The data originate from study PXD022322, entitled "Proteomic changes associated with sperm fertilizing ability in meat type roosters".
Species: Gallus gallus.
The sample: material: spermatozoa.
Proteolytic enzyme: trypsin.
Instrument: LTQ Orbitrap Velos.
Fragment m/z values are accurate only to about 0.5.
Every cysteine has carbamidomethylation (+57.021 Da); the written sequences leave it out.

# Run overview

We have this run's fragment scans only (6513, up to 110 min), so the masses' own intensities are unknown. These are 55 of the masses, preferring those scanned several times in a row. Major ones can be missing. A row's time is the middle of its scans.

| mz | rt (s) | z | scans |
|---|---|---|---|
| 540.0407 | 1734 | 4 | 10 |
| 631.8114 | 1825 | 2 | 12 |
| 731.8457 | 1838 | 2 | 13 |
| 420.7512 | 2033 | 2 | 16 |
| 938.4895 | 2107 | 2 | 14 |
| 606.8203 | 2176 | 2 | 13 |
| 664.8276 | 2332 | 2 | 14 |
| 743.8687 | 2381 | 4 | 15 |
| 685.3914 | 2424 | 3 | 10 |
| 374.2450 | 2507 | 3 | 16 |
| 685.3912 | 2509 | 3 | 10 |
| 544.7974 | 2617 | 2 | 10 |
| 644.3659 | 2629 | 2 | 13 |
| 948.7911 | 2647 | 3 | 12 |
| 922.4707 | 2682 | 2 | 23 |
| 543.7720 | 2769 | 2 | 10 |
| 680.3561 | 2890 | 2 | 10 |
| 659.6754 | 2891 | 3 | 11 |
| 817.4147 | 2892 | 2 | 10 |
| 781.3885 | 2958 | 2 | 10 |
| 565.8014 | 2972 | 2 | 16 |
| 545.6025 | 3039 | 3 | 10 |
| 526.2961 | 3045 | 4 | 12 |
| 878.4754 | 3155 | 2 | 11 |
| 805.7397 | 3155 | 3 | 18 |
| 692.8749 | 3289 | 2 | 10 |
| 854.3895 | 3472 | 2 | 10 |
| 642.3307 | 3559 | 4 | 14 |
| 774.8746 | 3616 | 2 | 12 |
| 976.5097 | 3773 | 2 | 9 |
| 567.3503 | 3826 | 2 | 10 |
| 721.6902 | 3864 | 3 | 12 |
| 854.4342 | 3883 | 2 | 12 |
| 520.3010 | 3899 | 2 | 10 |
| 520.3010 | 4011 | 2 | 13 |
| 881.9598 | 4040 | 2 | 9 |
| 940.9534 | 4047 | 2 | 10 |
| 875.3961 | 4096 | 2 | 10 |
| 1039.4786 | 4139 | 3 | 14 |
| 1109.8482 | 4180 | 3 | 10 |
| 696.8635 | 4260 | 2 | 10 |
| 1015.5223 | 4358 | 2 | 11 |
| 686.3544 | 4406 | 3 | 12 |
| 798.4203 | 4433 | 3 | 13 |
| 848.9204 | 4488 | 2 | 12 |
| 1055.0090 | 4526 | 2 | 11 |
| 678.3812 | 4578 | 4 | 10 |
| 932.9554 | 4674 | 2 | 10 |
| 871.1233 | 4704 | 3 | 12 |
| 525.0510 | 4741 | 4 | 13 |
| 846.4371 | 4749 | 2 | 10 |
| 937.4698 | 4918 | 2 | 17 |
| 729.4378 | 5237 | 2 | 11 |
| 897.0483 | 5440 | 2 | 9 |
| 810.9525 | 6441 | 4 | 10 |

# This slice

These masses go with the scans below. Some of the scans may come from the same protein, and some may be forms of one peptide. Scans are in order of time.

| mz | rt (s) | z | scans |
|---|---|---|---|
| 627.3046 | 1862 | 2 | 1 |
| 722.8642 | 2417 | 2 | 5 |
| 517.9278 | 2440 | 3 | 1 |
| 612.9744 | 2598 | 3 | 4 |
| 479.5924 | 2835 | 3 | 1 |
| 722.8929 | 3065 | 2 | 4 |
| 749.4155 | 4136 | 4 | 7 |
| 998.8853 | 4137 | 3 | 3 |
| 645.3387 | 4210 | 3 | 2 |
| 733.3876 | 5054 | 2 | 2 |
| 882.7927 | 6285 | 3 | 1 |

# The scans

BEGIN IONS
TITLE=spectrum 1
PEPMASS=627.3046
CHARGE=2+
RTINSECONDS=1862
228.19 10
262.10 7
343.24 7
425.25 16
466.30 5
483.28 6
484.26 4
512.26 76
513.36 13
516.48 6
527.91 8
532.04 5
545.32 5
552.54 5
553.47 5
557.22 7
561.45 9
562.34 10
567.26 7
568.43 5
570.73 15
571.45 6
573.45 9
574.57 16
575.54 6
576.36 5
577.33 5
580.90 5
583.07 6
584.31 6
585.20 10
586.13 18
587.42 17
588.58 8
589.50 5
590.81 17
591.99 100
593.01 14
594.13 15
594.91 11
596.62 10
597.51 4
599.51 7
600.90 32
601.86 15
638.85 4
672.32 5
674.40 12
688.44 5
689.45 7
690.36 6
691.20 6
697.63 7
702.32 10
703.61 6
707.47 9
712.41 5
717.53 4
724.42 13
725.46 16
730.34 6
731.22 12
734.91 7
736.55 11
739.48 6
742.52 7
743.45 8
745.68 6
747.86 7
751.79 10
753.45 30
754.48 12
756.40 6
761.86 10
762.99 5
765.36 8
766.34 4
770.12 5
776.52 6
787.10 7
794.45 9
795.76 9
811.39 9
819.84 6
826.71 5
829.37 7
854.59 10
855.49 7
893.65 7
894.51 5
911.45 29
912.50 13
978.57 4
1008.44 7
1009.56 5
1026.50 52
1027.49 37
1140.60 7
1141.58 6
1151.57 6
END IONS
Fragment matches: 262.10 y2 +DK | 425.25 y3 +Y | 512.26 y4 +S | 753.45 y6 +QI | 854.59 y7 +T | 911.45 y8 +G | 1026.50 y9 +D | 1140.60 y10 +N | 570.73 y10^2 | 228.19 b2 +LN | 343.24 b3 +D | 742.52 b7 | 829.37 b8 +S | 1008.44 y9-H2O | 483.28 b5-H2O | 724.42 b7-H2O | 725.46 b7-NH3 | 811.39 b8-H2O | 513.36 y4+i | 754.48 y6+i | 855.49 y7+i | 912.50 y8+i | 1027.49 y9+i | 1141.58 y10+i
Interpretation: LNDGTQISYDK
How sure: almost certain
From: Apoptosis-inducing factor 1, mitochondrial (AIFM1, A0A8V0YWM3)

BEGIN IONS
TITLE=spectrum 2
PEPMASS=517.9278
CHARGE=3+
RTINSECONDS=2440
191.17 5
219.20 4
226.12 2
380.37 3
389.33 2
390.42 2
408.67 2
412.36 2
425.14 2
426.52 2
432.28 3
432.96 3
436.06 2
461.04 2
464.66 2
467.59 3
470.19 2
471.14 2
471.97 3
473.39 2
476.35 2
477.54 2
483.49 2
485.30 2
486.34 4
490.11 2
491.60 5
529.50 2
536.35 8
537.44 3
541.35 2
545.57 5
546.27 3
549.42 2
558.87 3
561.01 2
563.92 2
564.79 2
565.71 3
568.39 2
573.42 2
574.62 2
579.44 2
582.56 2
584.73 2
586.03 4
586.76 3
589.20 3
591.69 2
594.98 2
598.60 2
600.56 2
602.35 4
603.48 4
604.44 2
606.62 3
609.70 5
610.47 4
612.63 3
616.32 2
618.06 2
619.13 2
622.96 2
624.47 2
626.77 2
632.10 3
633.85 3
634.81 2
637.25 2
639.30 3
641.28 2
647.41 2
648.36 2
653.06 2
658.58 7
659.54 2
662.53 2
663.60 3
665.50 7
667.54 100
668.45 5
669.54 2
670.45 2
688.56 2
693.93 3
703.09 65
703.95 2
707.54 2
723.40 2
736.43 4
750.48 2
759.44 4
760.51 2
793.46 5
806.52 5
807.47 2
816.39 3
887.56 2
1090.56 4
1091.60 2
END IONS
Fragment matches: 536.35 y4 | 736.43 y6 +AE | 793.46 y7 +G | 1090.56 y10 +PEA | 667.54 y12^2 +DK | 703.09 y13^2 +A | 219.20 b2 +FA | 759.44 b7 | 816.39 b8 +G | 647.41 y5-H2O | 541.35 b5-H2O | 191.17 a2 | 537.44 y4+i | 760.51 b7+i | 1091.60 y10+i
Interpretation: FADKPEAGAEFIEK
How sure: almost certain
From: Hydroxyacyl-coenzyme A dehydrogenase, mitochondrial (HADH, A0A8V0XIM8)

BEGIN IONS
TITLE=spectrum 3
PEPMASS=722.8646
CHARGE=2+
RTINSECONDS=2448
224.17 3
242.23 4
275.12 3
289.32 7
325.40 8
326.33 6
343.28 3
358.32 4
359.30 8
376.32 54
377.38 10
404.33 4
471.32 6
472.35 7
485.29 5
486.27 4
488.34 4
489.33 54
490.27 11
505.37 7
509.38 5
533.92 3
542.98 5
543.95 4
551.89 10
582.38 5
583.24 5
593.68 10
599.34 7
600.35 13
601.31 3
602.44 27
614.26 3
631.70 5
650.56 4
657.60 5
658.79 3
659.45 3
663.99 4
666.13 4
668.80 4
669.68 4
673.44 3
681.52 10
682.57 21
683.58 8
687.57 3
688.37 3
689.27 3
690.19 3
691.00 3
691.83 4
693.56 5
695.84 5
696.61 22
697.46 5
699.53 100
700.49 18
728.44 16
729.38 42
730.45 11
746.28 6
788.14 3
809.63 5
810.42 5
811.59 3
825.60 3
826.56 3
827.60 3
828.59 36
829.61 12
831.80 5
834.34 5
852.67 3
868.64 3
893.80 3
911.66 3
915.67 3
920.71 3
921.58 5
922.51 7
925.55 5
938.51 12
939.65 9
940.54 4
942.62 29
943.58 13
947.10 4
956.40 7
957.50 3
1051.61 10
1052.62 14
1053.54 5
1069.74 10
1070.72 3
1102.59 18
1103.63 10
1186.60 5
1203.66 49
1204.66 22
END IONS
Fragment matches: 289.32 y2 +NR | 376.32 y3 +S | 489.33 y4 +L | 602.44 y5 +I | 699.53 y6 +P | 828.59 y7 +E | 942.62 y8 +N | 1102.59 y9 +C | 551.89 y9^2 | 1203.66 y10 +T | 242.23 b2 +QL | 343.28 b3 +T | 1069.74 b9 | 358.32 y3-H2O | 471.32 y4-H2O | 681.52 y6-H2O | 682.57 y6-NH3 | 925.55 y8-NH3 | 1186.60 y10-NH3 | 224.17 b2-H2O | 485.29 b4-H2O | 599.34 b5-H2O | 600.35 b5-NH3 | 728.44 b6-H2O | 729.38 b6-NH3 | 938.51 b8-H2O | 1051.61 b9-H2O | 1052.62 b9-NH3 | 377.38 y3+i | 490.27 y4+i | 601.31 b5-NH3+i | 683.58 y6-NH3+i | 700.49 y6+i | 730.45 b6-NH3+i | 829.61 y7+i | 943.58 y8+i | 1053.54 b9-NH3+i | 1070.72 b9+i | 1103.63 y9+i | 1204.66 y10+i
Interpretation: QLTCNEPILSNR
How sure: almost certain
From: Phosphatidylethanolamine-binding protein 1 (PEBP1, A0A8V0ZTA5)

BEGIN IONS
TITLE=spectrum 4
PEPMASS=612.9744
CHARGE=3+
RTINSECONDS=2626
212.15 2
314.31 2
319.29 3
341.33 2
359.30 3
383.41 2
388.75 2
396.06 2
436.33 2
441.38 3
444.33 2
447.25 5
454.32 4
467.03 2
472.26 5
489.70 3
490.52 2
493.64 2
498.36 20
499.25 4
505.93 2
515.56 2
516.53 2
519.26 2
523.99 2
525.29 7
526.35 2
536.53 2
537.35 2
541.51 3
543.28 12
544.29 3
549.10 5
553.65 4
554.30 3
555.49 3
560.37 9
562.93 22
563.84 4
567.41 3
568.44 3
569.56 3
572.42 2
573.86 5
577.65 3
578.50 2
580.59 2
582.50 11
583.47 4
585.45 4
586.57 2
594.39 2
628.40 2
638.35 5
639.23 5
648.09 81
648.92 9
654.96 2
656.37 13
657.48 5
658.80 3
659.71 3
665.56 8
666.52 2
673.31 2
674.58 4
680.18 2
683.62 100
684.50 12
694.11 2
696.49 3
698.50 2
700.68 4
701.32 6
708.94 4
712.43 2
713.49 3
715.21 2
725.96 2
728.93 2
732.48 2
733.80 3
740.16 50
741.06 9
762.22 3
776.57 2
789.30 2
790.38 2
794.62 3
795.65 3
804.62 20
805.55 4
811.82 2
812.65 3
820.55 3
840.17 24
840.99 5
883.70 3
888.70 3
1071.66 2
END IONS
Fragment matches: 447.25 y4 | 594.39 y5 +F | 665.56 y6 +A | 498.36 y9^2 +NSE | 562.93 y10^2 +E | 648.09 y12^2 +LG | 683.62 y13^2 +A | 740.16 y14^2 +L | 804.62 y15^2 +E | 840.17 y16^2 +A | 560.37 y16^3 | 359.30 b4 | 472.26 b5 +L | 543.28 b6 +A | 656.37 b7 +L | 713.49 b8 +G | 582.50 y11-H2O^2 | 212.15 b3-H2O | 525.29 b6-H2O | 638.35 b7-H2O | 526.35 b6-H2O+i | 544.29 b6+i | 657.48 b7+i | 666.52 y6+i
Interpretation: ASAELALGENSEAFKSGR
How sure: almost certain
From: Aspartate aminotransferase, mitochondrial (GOT2, P00508)

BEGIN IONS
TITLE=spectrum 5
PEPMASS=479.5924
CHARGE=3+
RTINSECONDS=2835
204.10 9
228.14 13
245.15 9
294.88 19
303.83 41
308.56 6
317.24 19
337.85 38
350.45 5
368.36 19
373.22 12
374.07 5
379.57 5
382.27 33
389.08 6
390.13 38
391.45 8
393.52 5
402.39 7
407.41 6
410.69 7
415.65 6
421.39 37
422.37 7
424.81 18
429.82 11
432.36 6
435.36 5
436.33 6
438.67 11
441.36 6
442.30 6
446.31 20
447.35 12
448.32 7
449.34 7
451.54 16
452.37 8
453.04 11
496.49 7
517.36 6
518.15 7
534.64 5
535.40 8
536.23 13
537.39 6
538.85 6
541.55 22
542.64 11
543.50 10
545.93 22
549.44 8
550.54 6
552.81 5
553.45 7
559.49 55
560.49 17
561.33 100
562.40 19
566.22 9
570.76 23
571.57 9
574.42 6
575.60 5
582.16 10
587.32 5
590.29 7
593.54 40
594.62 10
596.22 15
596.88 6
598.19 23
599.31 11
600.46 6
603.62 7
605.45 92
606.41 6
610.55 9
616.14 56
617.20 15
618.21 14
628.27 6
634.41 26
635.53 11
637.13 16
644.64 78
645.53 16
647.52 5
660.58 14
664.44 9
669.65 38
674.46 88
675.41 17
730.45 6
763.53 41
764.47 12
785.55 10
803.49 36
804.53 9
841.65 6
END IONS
Fragment matches: 204.10 y2 +GK | 317.24 y3 +L | 446.31 y4 +E | 561.33 y5 +D | 674.46 y6 +I | 337.85 y6^2 | 803.49 y7 +E | 402.39 y7^2 | 605.45 y11^2 | 669.65 y12^2 +K | 228.14 b2 +VK | 535.40 b5 +YGS | 634.41 b6 +V | 763.53 b7 +E | 382.27 b7^2 | 517.36 b5-H2O | 373.22 b7-H2O^2 or b3-H2O | 562.40 y5+i | 635.53 b6+i | 675.41 y6+i | 764.47 b7+i | 804.53 y7+i
Interpretation: VKYGSVEIDELGK
How sure: almost certain
From: Phosphatidylethanolamine-binding protein 1 (PEBP1, A0A8V0ZTA5)

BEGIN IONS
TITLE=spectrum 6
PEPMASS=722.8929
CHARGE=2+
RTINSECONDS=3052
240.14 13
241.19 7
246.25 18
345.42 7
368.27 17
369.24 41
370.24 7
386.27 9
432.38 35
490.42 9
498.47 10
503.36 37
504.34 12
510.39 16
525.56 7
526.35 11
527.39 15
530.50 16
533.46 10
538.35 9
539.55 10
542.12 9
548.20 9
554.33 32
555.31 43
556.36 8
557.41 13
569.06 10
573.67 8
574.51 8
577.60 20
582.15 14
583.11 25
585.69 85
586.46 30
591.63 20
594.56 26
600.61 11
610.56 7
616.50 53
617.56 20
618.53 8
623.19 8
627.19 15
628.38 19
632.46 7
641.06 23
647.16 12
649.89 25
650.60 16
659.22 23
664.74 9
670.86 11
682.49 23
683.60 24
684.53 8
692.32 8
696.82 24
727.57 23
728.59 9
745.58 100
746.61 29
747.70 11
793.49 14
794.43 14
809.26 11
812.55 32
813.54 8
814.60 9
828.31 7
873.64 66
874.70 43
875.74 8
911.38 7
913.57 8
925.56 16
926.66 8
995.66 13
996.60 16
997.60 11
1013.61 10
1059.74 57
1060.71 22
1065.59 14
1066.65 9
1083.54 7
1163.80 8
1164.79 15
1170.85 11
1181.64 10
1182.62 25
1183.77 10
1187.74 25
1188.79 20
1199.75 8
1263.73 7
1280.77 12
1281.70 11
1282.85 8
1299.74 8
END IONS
Fragment matches: 246.25 y2 +VK | 345.42 y3 +V | 432.38 y4 +S | 503.36 y5 +A | 616.50 y6 +L | 745.58 y7 +E | 873.64 y8 +K | 1059.74 y9 +W | 530.50 y9^2 | 1187.74 y10 +Q | 594.56 y10^2 | 386.27 b3 +QEQ | 1013.61 b8 | 1199.75 b10 +SV | 727.57 y7-H2O | 1299.74 y11-NH3 | 240.14 b2-H2O | 368.27 b3-H2O | 369.24 b3-NH3 | 554.33 b4-H2O | 555.31 b4-NH3 | 682.49 b5-H2O | 925.56 b7-NH3 | 995.66 b8-H2O | 996.60 b8-NH3 | 1083.54 b9-NH3 | 1181.64 b10-H2O | 1182.62 b10-NH3 | 1280.77 b11-H2O | 370.24 b3-NH3+i | 504.34 y5+i | 556.36 b4-NH3+i | 617.56 y6+i | 728.59 y7-H2O+i | 746.61 y7+i | 874.70 y8+i | 926.66 b7-NH3+i | 997.60 b8-NH3+i | 1060.71 y9+i | 1183.77 b10-NH3+i | 1188.79 y10+i
Interpretation: QEQWKELASVVK
How sure: almost certain
From: Aspartate aminotransferase, mitochondrial (GOT2, P00508)

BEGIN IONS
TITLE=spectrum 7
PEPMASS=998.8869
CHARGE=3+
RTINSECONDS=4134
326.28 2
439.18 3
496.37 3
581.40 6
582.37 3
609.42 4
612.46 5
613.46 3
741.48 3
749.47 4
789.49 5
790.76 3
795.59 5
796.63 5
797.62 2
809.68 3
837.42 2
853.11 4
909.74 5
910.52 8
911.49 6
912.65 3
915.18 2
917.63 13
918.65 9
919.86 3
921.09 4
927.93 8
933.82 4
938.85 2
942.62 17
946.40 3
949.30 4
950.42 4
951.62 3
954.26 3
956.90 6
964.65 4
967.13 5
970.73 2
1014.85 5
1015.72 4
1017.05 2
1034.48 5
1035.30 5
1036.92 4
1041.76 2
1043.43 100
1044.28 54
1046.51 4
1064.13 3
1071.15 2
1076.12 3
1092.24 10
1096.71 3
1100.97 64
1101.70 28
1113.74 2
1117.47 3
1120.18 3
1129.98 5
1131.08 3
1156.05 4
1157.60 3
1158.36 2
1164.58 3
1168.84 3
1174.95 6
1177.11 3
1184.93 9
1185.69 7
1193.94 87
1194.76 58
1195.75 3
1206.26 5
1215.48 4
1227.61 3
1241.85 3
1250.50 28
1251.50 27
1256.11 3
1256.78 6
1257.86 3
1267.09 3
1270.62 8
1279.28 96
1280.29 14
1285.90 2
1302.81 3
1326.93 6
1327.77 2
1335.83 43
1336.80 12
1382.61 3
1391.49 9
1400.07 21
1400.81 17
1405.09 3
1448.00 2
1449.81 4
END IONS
Fragment matches: 612.46 y5 | 749.47 y6 +H | 917.63 y8 +PA | 1302.81 y11 +EQK | 1043.43 y19^2 | 1100.97 y20^2 +D | 1193.94 y21^2 +W | 1250.50 y22^2 +L | 1400.07 y25^2 +ELG | 326.28 b3 +PVE | 439.18 b4 +L | 496.37 b5 +G | 609.42 b6 +L | 795.59 b7 +W | 910.52 b8 +D | 1184.93 y21-H2O^2 | 918.65 y8+i
Interpretation: PVELGLWDGPLSLSEVEQKPAHPLRVK
How sure: almost certain
From: Phosphatidylethanolamine-binding protein 1 (PEBP1, A0A8V0ZTA5)

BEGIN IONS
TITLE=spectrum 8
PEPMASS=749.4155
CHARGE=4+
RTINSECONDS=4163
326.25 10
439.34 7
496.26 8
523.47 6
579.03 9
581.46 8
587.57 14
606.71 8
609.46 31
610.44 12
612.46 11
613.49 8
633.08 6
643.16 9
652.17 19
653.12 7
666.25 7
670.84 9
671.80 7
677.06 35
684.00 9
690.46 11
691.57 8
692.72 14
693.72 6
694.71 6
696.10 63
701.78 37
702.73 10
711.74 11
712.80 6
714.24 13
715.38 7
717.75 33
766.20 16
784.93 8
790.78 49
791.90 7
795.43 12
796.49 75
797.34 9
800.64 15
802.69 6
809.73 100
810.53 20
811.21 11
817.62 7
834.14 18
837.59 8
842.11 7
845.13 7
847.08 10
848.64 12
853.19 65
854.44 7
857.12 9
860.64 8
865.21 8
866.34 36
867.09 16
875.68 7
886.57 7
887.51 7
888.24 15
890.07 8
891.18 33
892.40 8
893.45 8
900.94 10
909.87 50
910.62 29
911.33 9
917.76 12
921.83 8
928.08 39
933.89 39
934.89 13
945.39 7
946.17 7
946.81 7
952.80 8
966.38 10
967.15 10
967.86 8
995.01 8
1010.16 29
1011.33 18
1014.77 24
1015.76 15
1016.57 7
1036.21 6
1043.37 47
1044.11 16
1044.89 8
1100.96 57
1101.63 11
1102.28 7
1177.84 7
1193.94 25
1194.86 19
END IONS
Same neutral mass as scan 7, at another charge and at about the same time. Shared peaks include scan 7's b6, b7, b8, y5, y8, y19^2, y20^2 and y21^2.
Fragment matches: 612.46 y5 | 917.76 y8 +PAH | 523.47 y9^2 +K | 587.57 y10^2 +Q | 766.20 y13^2 +EVE | 809.73 y14^2 +S | 866.34 y15^2 +L | 909.87 y16^2 +S | 1014.77 y18^2 +PL | 677.06 y18^3 | 1043.37 y19^2 +G | 696.10 y19^3 | 1100.96 y20^2 +D | 1193.94 y21^2 +W | 796.49 y21^3 | 853.19 y23^3 +GL | 933.89 y25^3 +EL | 326.25 b3 +PVE | 439.34 b4 +L | 496.26 b5 +G | 609.46 b6 +L | 795.43 b7 +W | 910.62 b8 +D | 966.38 y17^2 or b18-H2O^2 | 610.44 b6+i
Interpretation: PVELGLWDGPLSLSEVEQKPAHPLRVK
How sure: almost certain
From: Phosphatidylethanolamine-binding protein 1 (PEBP1, A0A8V0ZTA5)

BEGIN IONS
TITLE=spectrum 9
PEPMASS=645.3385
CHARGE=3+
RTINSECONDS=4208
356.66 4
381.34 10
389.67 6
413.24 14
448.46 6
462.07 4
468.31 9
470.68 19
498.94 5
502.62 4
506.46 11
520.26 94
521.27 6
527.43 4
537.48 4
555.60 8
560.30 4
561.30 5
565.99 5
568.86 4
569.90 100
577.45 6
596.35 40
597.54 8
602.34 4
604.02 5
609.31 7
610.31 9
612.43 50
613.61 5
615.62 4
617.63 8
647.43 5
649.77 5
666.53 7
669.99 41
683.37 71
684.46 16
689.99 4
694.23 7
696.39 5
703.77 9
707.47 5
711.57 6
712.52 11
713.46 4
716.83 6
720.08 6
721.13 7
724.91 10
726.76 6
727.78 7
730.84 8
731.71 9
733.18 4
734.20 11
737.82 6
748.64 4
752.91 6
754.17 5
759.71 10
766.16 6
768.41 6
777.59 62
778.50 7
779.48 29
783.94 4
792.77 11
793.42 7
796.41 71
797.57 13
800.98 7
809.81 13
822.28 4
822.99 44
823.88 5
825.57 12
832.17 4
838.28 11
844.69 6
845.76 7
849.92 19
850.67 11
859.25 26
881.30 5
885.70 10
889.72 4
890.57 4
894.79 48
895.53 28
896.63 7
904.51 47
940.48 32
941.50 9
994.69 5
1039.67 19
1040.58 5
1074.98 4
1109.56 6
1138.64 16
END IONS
Fragment matches: 381.34 y3 +YAK | 468.31 y4 +S | 596.35 y5 +Q | 683.37 y6 +S | 796.41 y7 +L | 895.53 y8 +V | 994.69 y9 +V | 1109.56 y10 +D | 712.52 b6 | 413.24 b7^2 +I | 940.48 b8 +D | 470.68 b8^2 | 1039.67 b9 +V | 520.26 b9^2 | 1138.64 b10 +V | 569.90 b10^2 | 669.99 b12^2 +LS | 734.20 b13^2 +Q | 777.59 b14^2 +S | 859.25 b15^2 +Y | 894.79 b16^2 +A | 779.48 y7-NH3 | 724.91 b13-H2O^2 | 849.92 b15-H2O^2 | 885.70 b16-H2O^2 | 825.57 y15^2 or b7 | 597.54 y5+i | 684.46 y6+i | 713.46 b6+i | 797.57 y7+i | 896.63 y8+i | 941.50 b8+i | 1040.58 b9+i
Interpretation: HFIEQGIDVVLSQSYAK
How sure: almost certain
From: Aspartate aminotransferase, mitochondrial (GOT2, P00508)

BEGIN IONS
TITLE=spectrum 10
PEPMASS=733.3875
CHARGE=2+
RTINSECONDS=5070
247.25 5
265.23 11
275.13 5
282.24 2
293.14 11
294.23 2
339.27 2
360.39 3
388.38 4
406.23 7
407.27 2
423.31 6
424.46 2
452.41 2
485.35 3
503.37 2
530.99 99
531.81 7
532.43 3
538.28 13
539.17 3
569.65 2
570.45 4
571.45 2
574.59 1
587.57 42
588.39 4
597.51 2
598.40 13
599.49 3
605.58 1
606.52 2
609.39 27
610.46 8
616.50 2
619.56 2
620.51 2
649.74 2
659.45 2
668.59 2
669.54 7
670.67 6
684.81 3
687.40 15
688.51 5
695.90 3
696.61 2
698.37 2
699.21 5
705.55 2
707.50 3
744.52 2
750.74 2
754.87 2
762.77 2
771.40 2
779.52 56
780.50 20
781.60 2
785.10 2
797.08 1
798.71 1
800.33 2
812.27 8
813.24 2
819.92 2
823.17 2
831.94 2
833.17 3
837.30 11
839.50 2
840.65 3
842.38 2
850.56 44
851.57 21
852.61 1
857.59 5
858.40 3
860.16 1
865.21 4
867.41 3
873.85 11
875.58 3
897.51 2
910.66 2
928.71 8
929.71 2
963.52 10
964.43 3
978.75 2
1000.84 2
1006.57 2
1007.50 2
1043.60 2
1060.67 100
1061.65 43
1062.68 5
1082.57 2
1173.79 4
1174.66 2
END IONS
Fragment matches: 423.31 y3 +FTR | 538.28 y4 +D | 609.39 y5 +A | 779.52 y7 +GL | 850.56 y8 +A | 963.52 y9 +I | 1060.67 y10 +P | 530.99 y10^2 | 1173.79 y11 +L | 587.57 y11^2 | 293.14 b2 +EY | 406.23 b3 +L | 687.40 b6 +PIA | 744.52 b7 +G | 857.59 b8 +L | 928.71 b9 +A | 275.13 b2-H2O | 388.38 b3-H2O | 485.35 b4-H2O | 598.40 b5-H2O | 839.50 b8-H2O | 265.23 a2 | 407.27 b3+i | 424.46 y3+i | 539.17 y4+i | 599.49 b5-H2O+i | 610.46 y5+i | 688.51 b6+i | 780.50 y7+i | 851.57 y8+i | 858.40 b8+i | 929.71 b9+i | 964.43 y9+i | 1061.65 y10+i | 1174.66 y11+i
Interpretation: EYLPIAGLADFTR
How sure: almost certain
From: Aspartate aminotransferase, mitochondrial (GOT2, P00508)

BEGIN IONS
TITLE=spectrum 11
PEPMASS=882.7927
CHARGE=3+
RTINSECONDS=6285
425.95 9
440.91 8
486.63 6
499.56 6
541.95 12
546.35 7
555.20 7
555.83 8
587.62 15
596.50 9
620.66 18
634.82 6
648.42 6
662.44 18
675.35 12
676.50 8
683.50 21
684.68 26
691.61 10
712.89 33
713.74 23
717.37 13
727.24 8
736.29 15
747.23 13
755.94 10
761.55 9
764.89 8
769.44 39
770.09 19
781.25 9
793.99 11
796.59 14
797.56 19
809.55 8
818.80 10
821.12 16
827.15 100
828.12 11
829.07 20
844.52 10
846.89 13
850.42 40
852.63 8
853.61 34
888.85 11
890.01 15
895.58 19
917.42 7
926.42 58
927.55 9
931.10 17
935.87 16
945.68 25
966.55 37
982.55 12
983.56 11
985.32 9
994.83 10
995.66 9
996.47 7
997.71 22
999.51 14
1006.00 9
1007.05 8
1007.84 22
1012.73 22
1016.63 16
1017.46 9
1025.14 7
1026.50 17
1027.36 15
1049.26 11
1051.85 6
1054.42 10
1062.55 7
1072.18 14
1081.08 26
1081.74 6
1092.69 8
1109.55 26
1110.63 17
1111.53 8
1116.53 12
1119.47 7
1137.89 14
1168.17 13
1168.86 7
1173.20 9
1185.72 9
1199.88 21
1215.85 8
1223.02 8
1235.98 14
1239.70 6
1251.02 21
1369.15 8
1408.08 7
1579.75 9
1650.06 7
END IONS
Against scan 9, this peptide measures about 712.36 Da heavier. Recurring here: that scan's y5, y6, y7, y8 and y10. Moved by the same mass, divided by the ion's charge: that scan's b8^2 to 827.15 (b14^2 here), b10^2 to 926.42 (b16^2 here), b12^2 to 1026.50 (b18^2 here), b16^2 to 1251.02 (b22^2 here).
Fragment matches: 596.50 y5 | 683.50 y6 +S | 796.59 y7 +L | 895.58 y8 +V | 1109.55 y10 +DV | 1650.06 y15 | 1137.89 y20^2 | 821.12 y21^3 +W | 850.42 b7 | 425.95 b7^2 | 997.71 b8 +F | 499.56 b8^2 | 1239.70 b10 +IE | 620.66 b10^2 | 712.89 b12^2 +QG | 827.15 b14^2 +ID | 926.42 b16^2 +VV | 982.55 b17^2 +L | 1026.50 b18^2 +S | 1251.02 b22^2 | 684.68 b11^2 or b18^3 | 1092.69 b9-H2O or y10-NH3
Interpretation: DAWALRHFIEQGIDVVLSQSYAK
How sure: almost certain
From: Aspartate aminotransferase, mitochondrial (GOT2, P00508)

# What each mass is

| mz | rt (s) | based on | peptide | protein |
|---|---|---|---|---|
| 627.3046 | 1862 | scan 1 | LNDGTQISYDK | AIFM1 |
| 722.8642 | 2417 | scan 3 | QLTCNEPILSNR | PEBP1 |
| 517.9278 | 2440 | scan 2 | FADKPEAGAEFIEK | HADH |
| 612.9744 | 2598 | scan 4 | ASAELALGENSEAFKSGR | GOT2 |
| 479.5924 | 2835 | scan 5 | VKYGSVEIDELGK | PEBP1 |
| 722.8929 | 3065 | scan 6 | QEQWKELASVVK | GOT2 |
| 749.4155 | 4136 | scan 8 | PVELGLWDGPLSLSEVEQKPAHPLRVK | PEBP1 |
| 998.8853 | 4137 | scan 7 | PVELGLWDGPLSLSEVEQKPAHPLRVK | PEBP1 |
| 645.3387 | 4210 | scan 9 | HFIEQGIDVVLSQSYAK | GOT2 |
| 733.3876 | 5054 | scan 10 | EYLPIAGLADFTR | GOT2 |
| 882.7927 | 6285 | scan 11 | DAWALRHFIEQGIDVVLSQSYAK | GOT2 |

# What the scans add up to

- Scans 3, 5, 7 and 8: 3 peptides of Phosphatidylethanolamine-binding protein 1 (PEBP1, A0A8V0ZTA5). These scans cover residues 2-39 and 130-141 of its 187 residues.
- Scans 4, 6, 9, 10 and 11: 5 peptides of Aspartate aminotransferase, mitochondrial (GOT2, P00508). These scans cover residues 88-118, 216-227 and 250-272 of its 423 residues.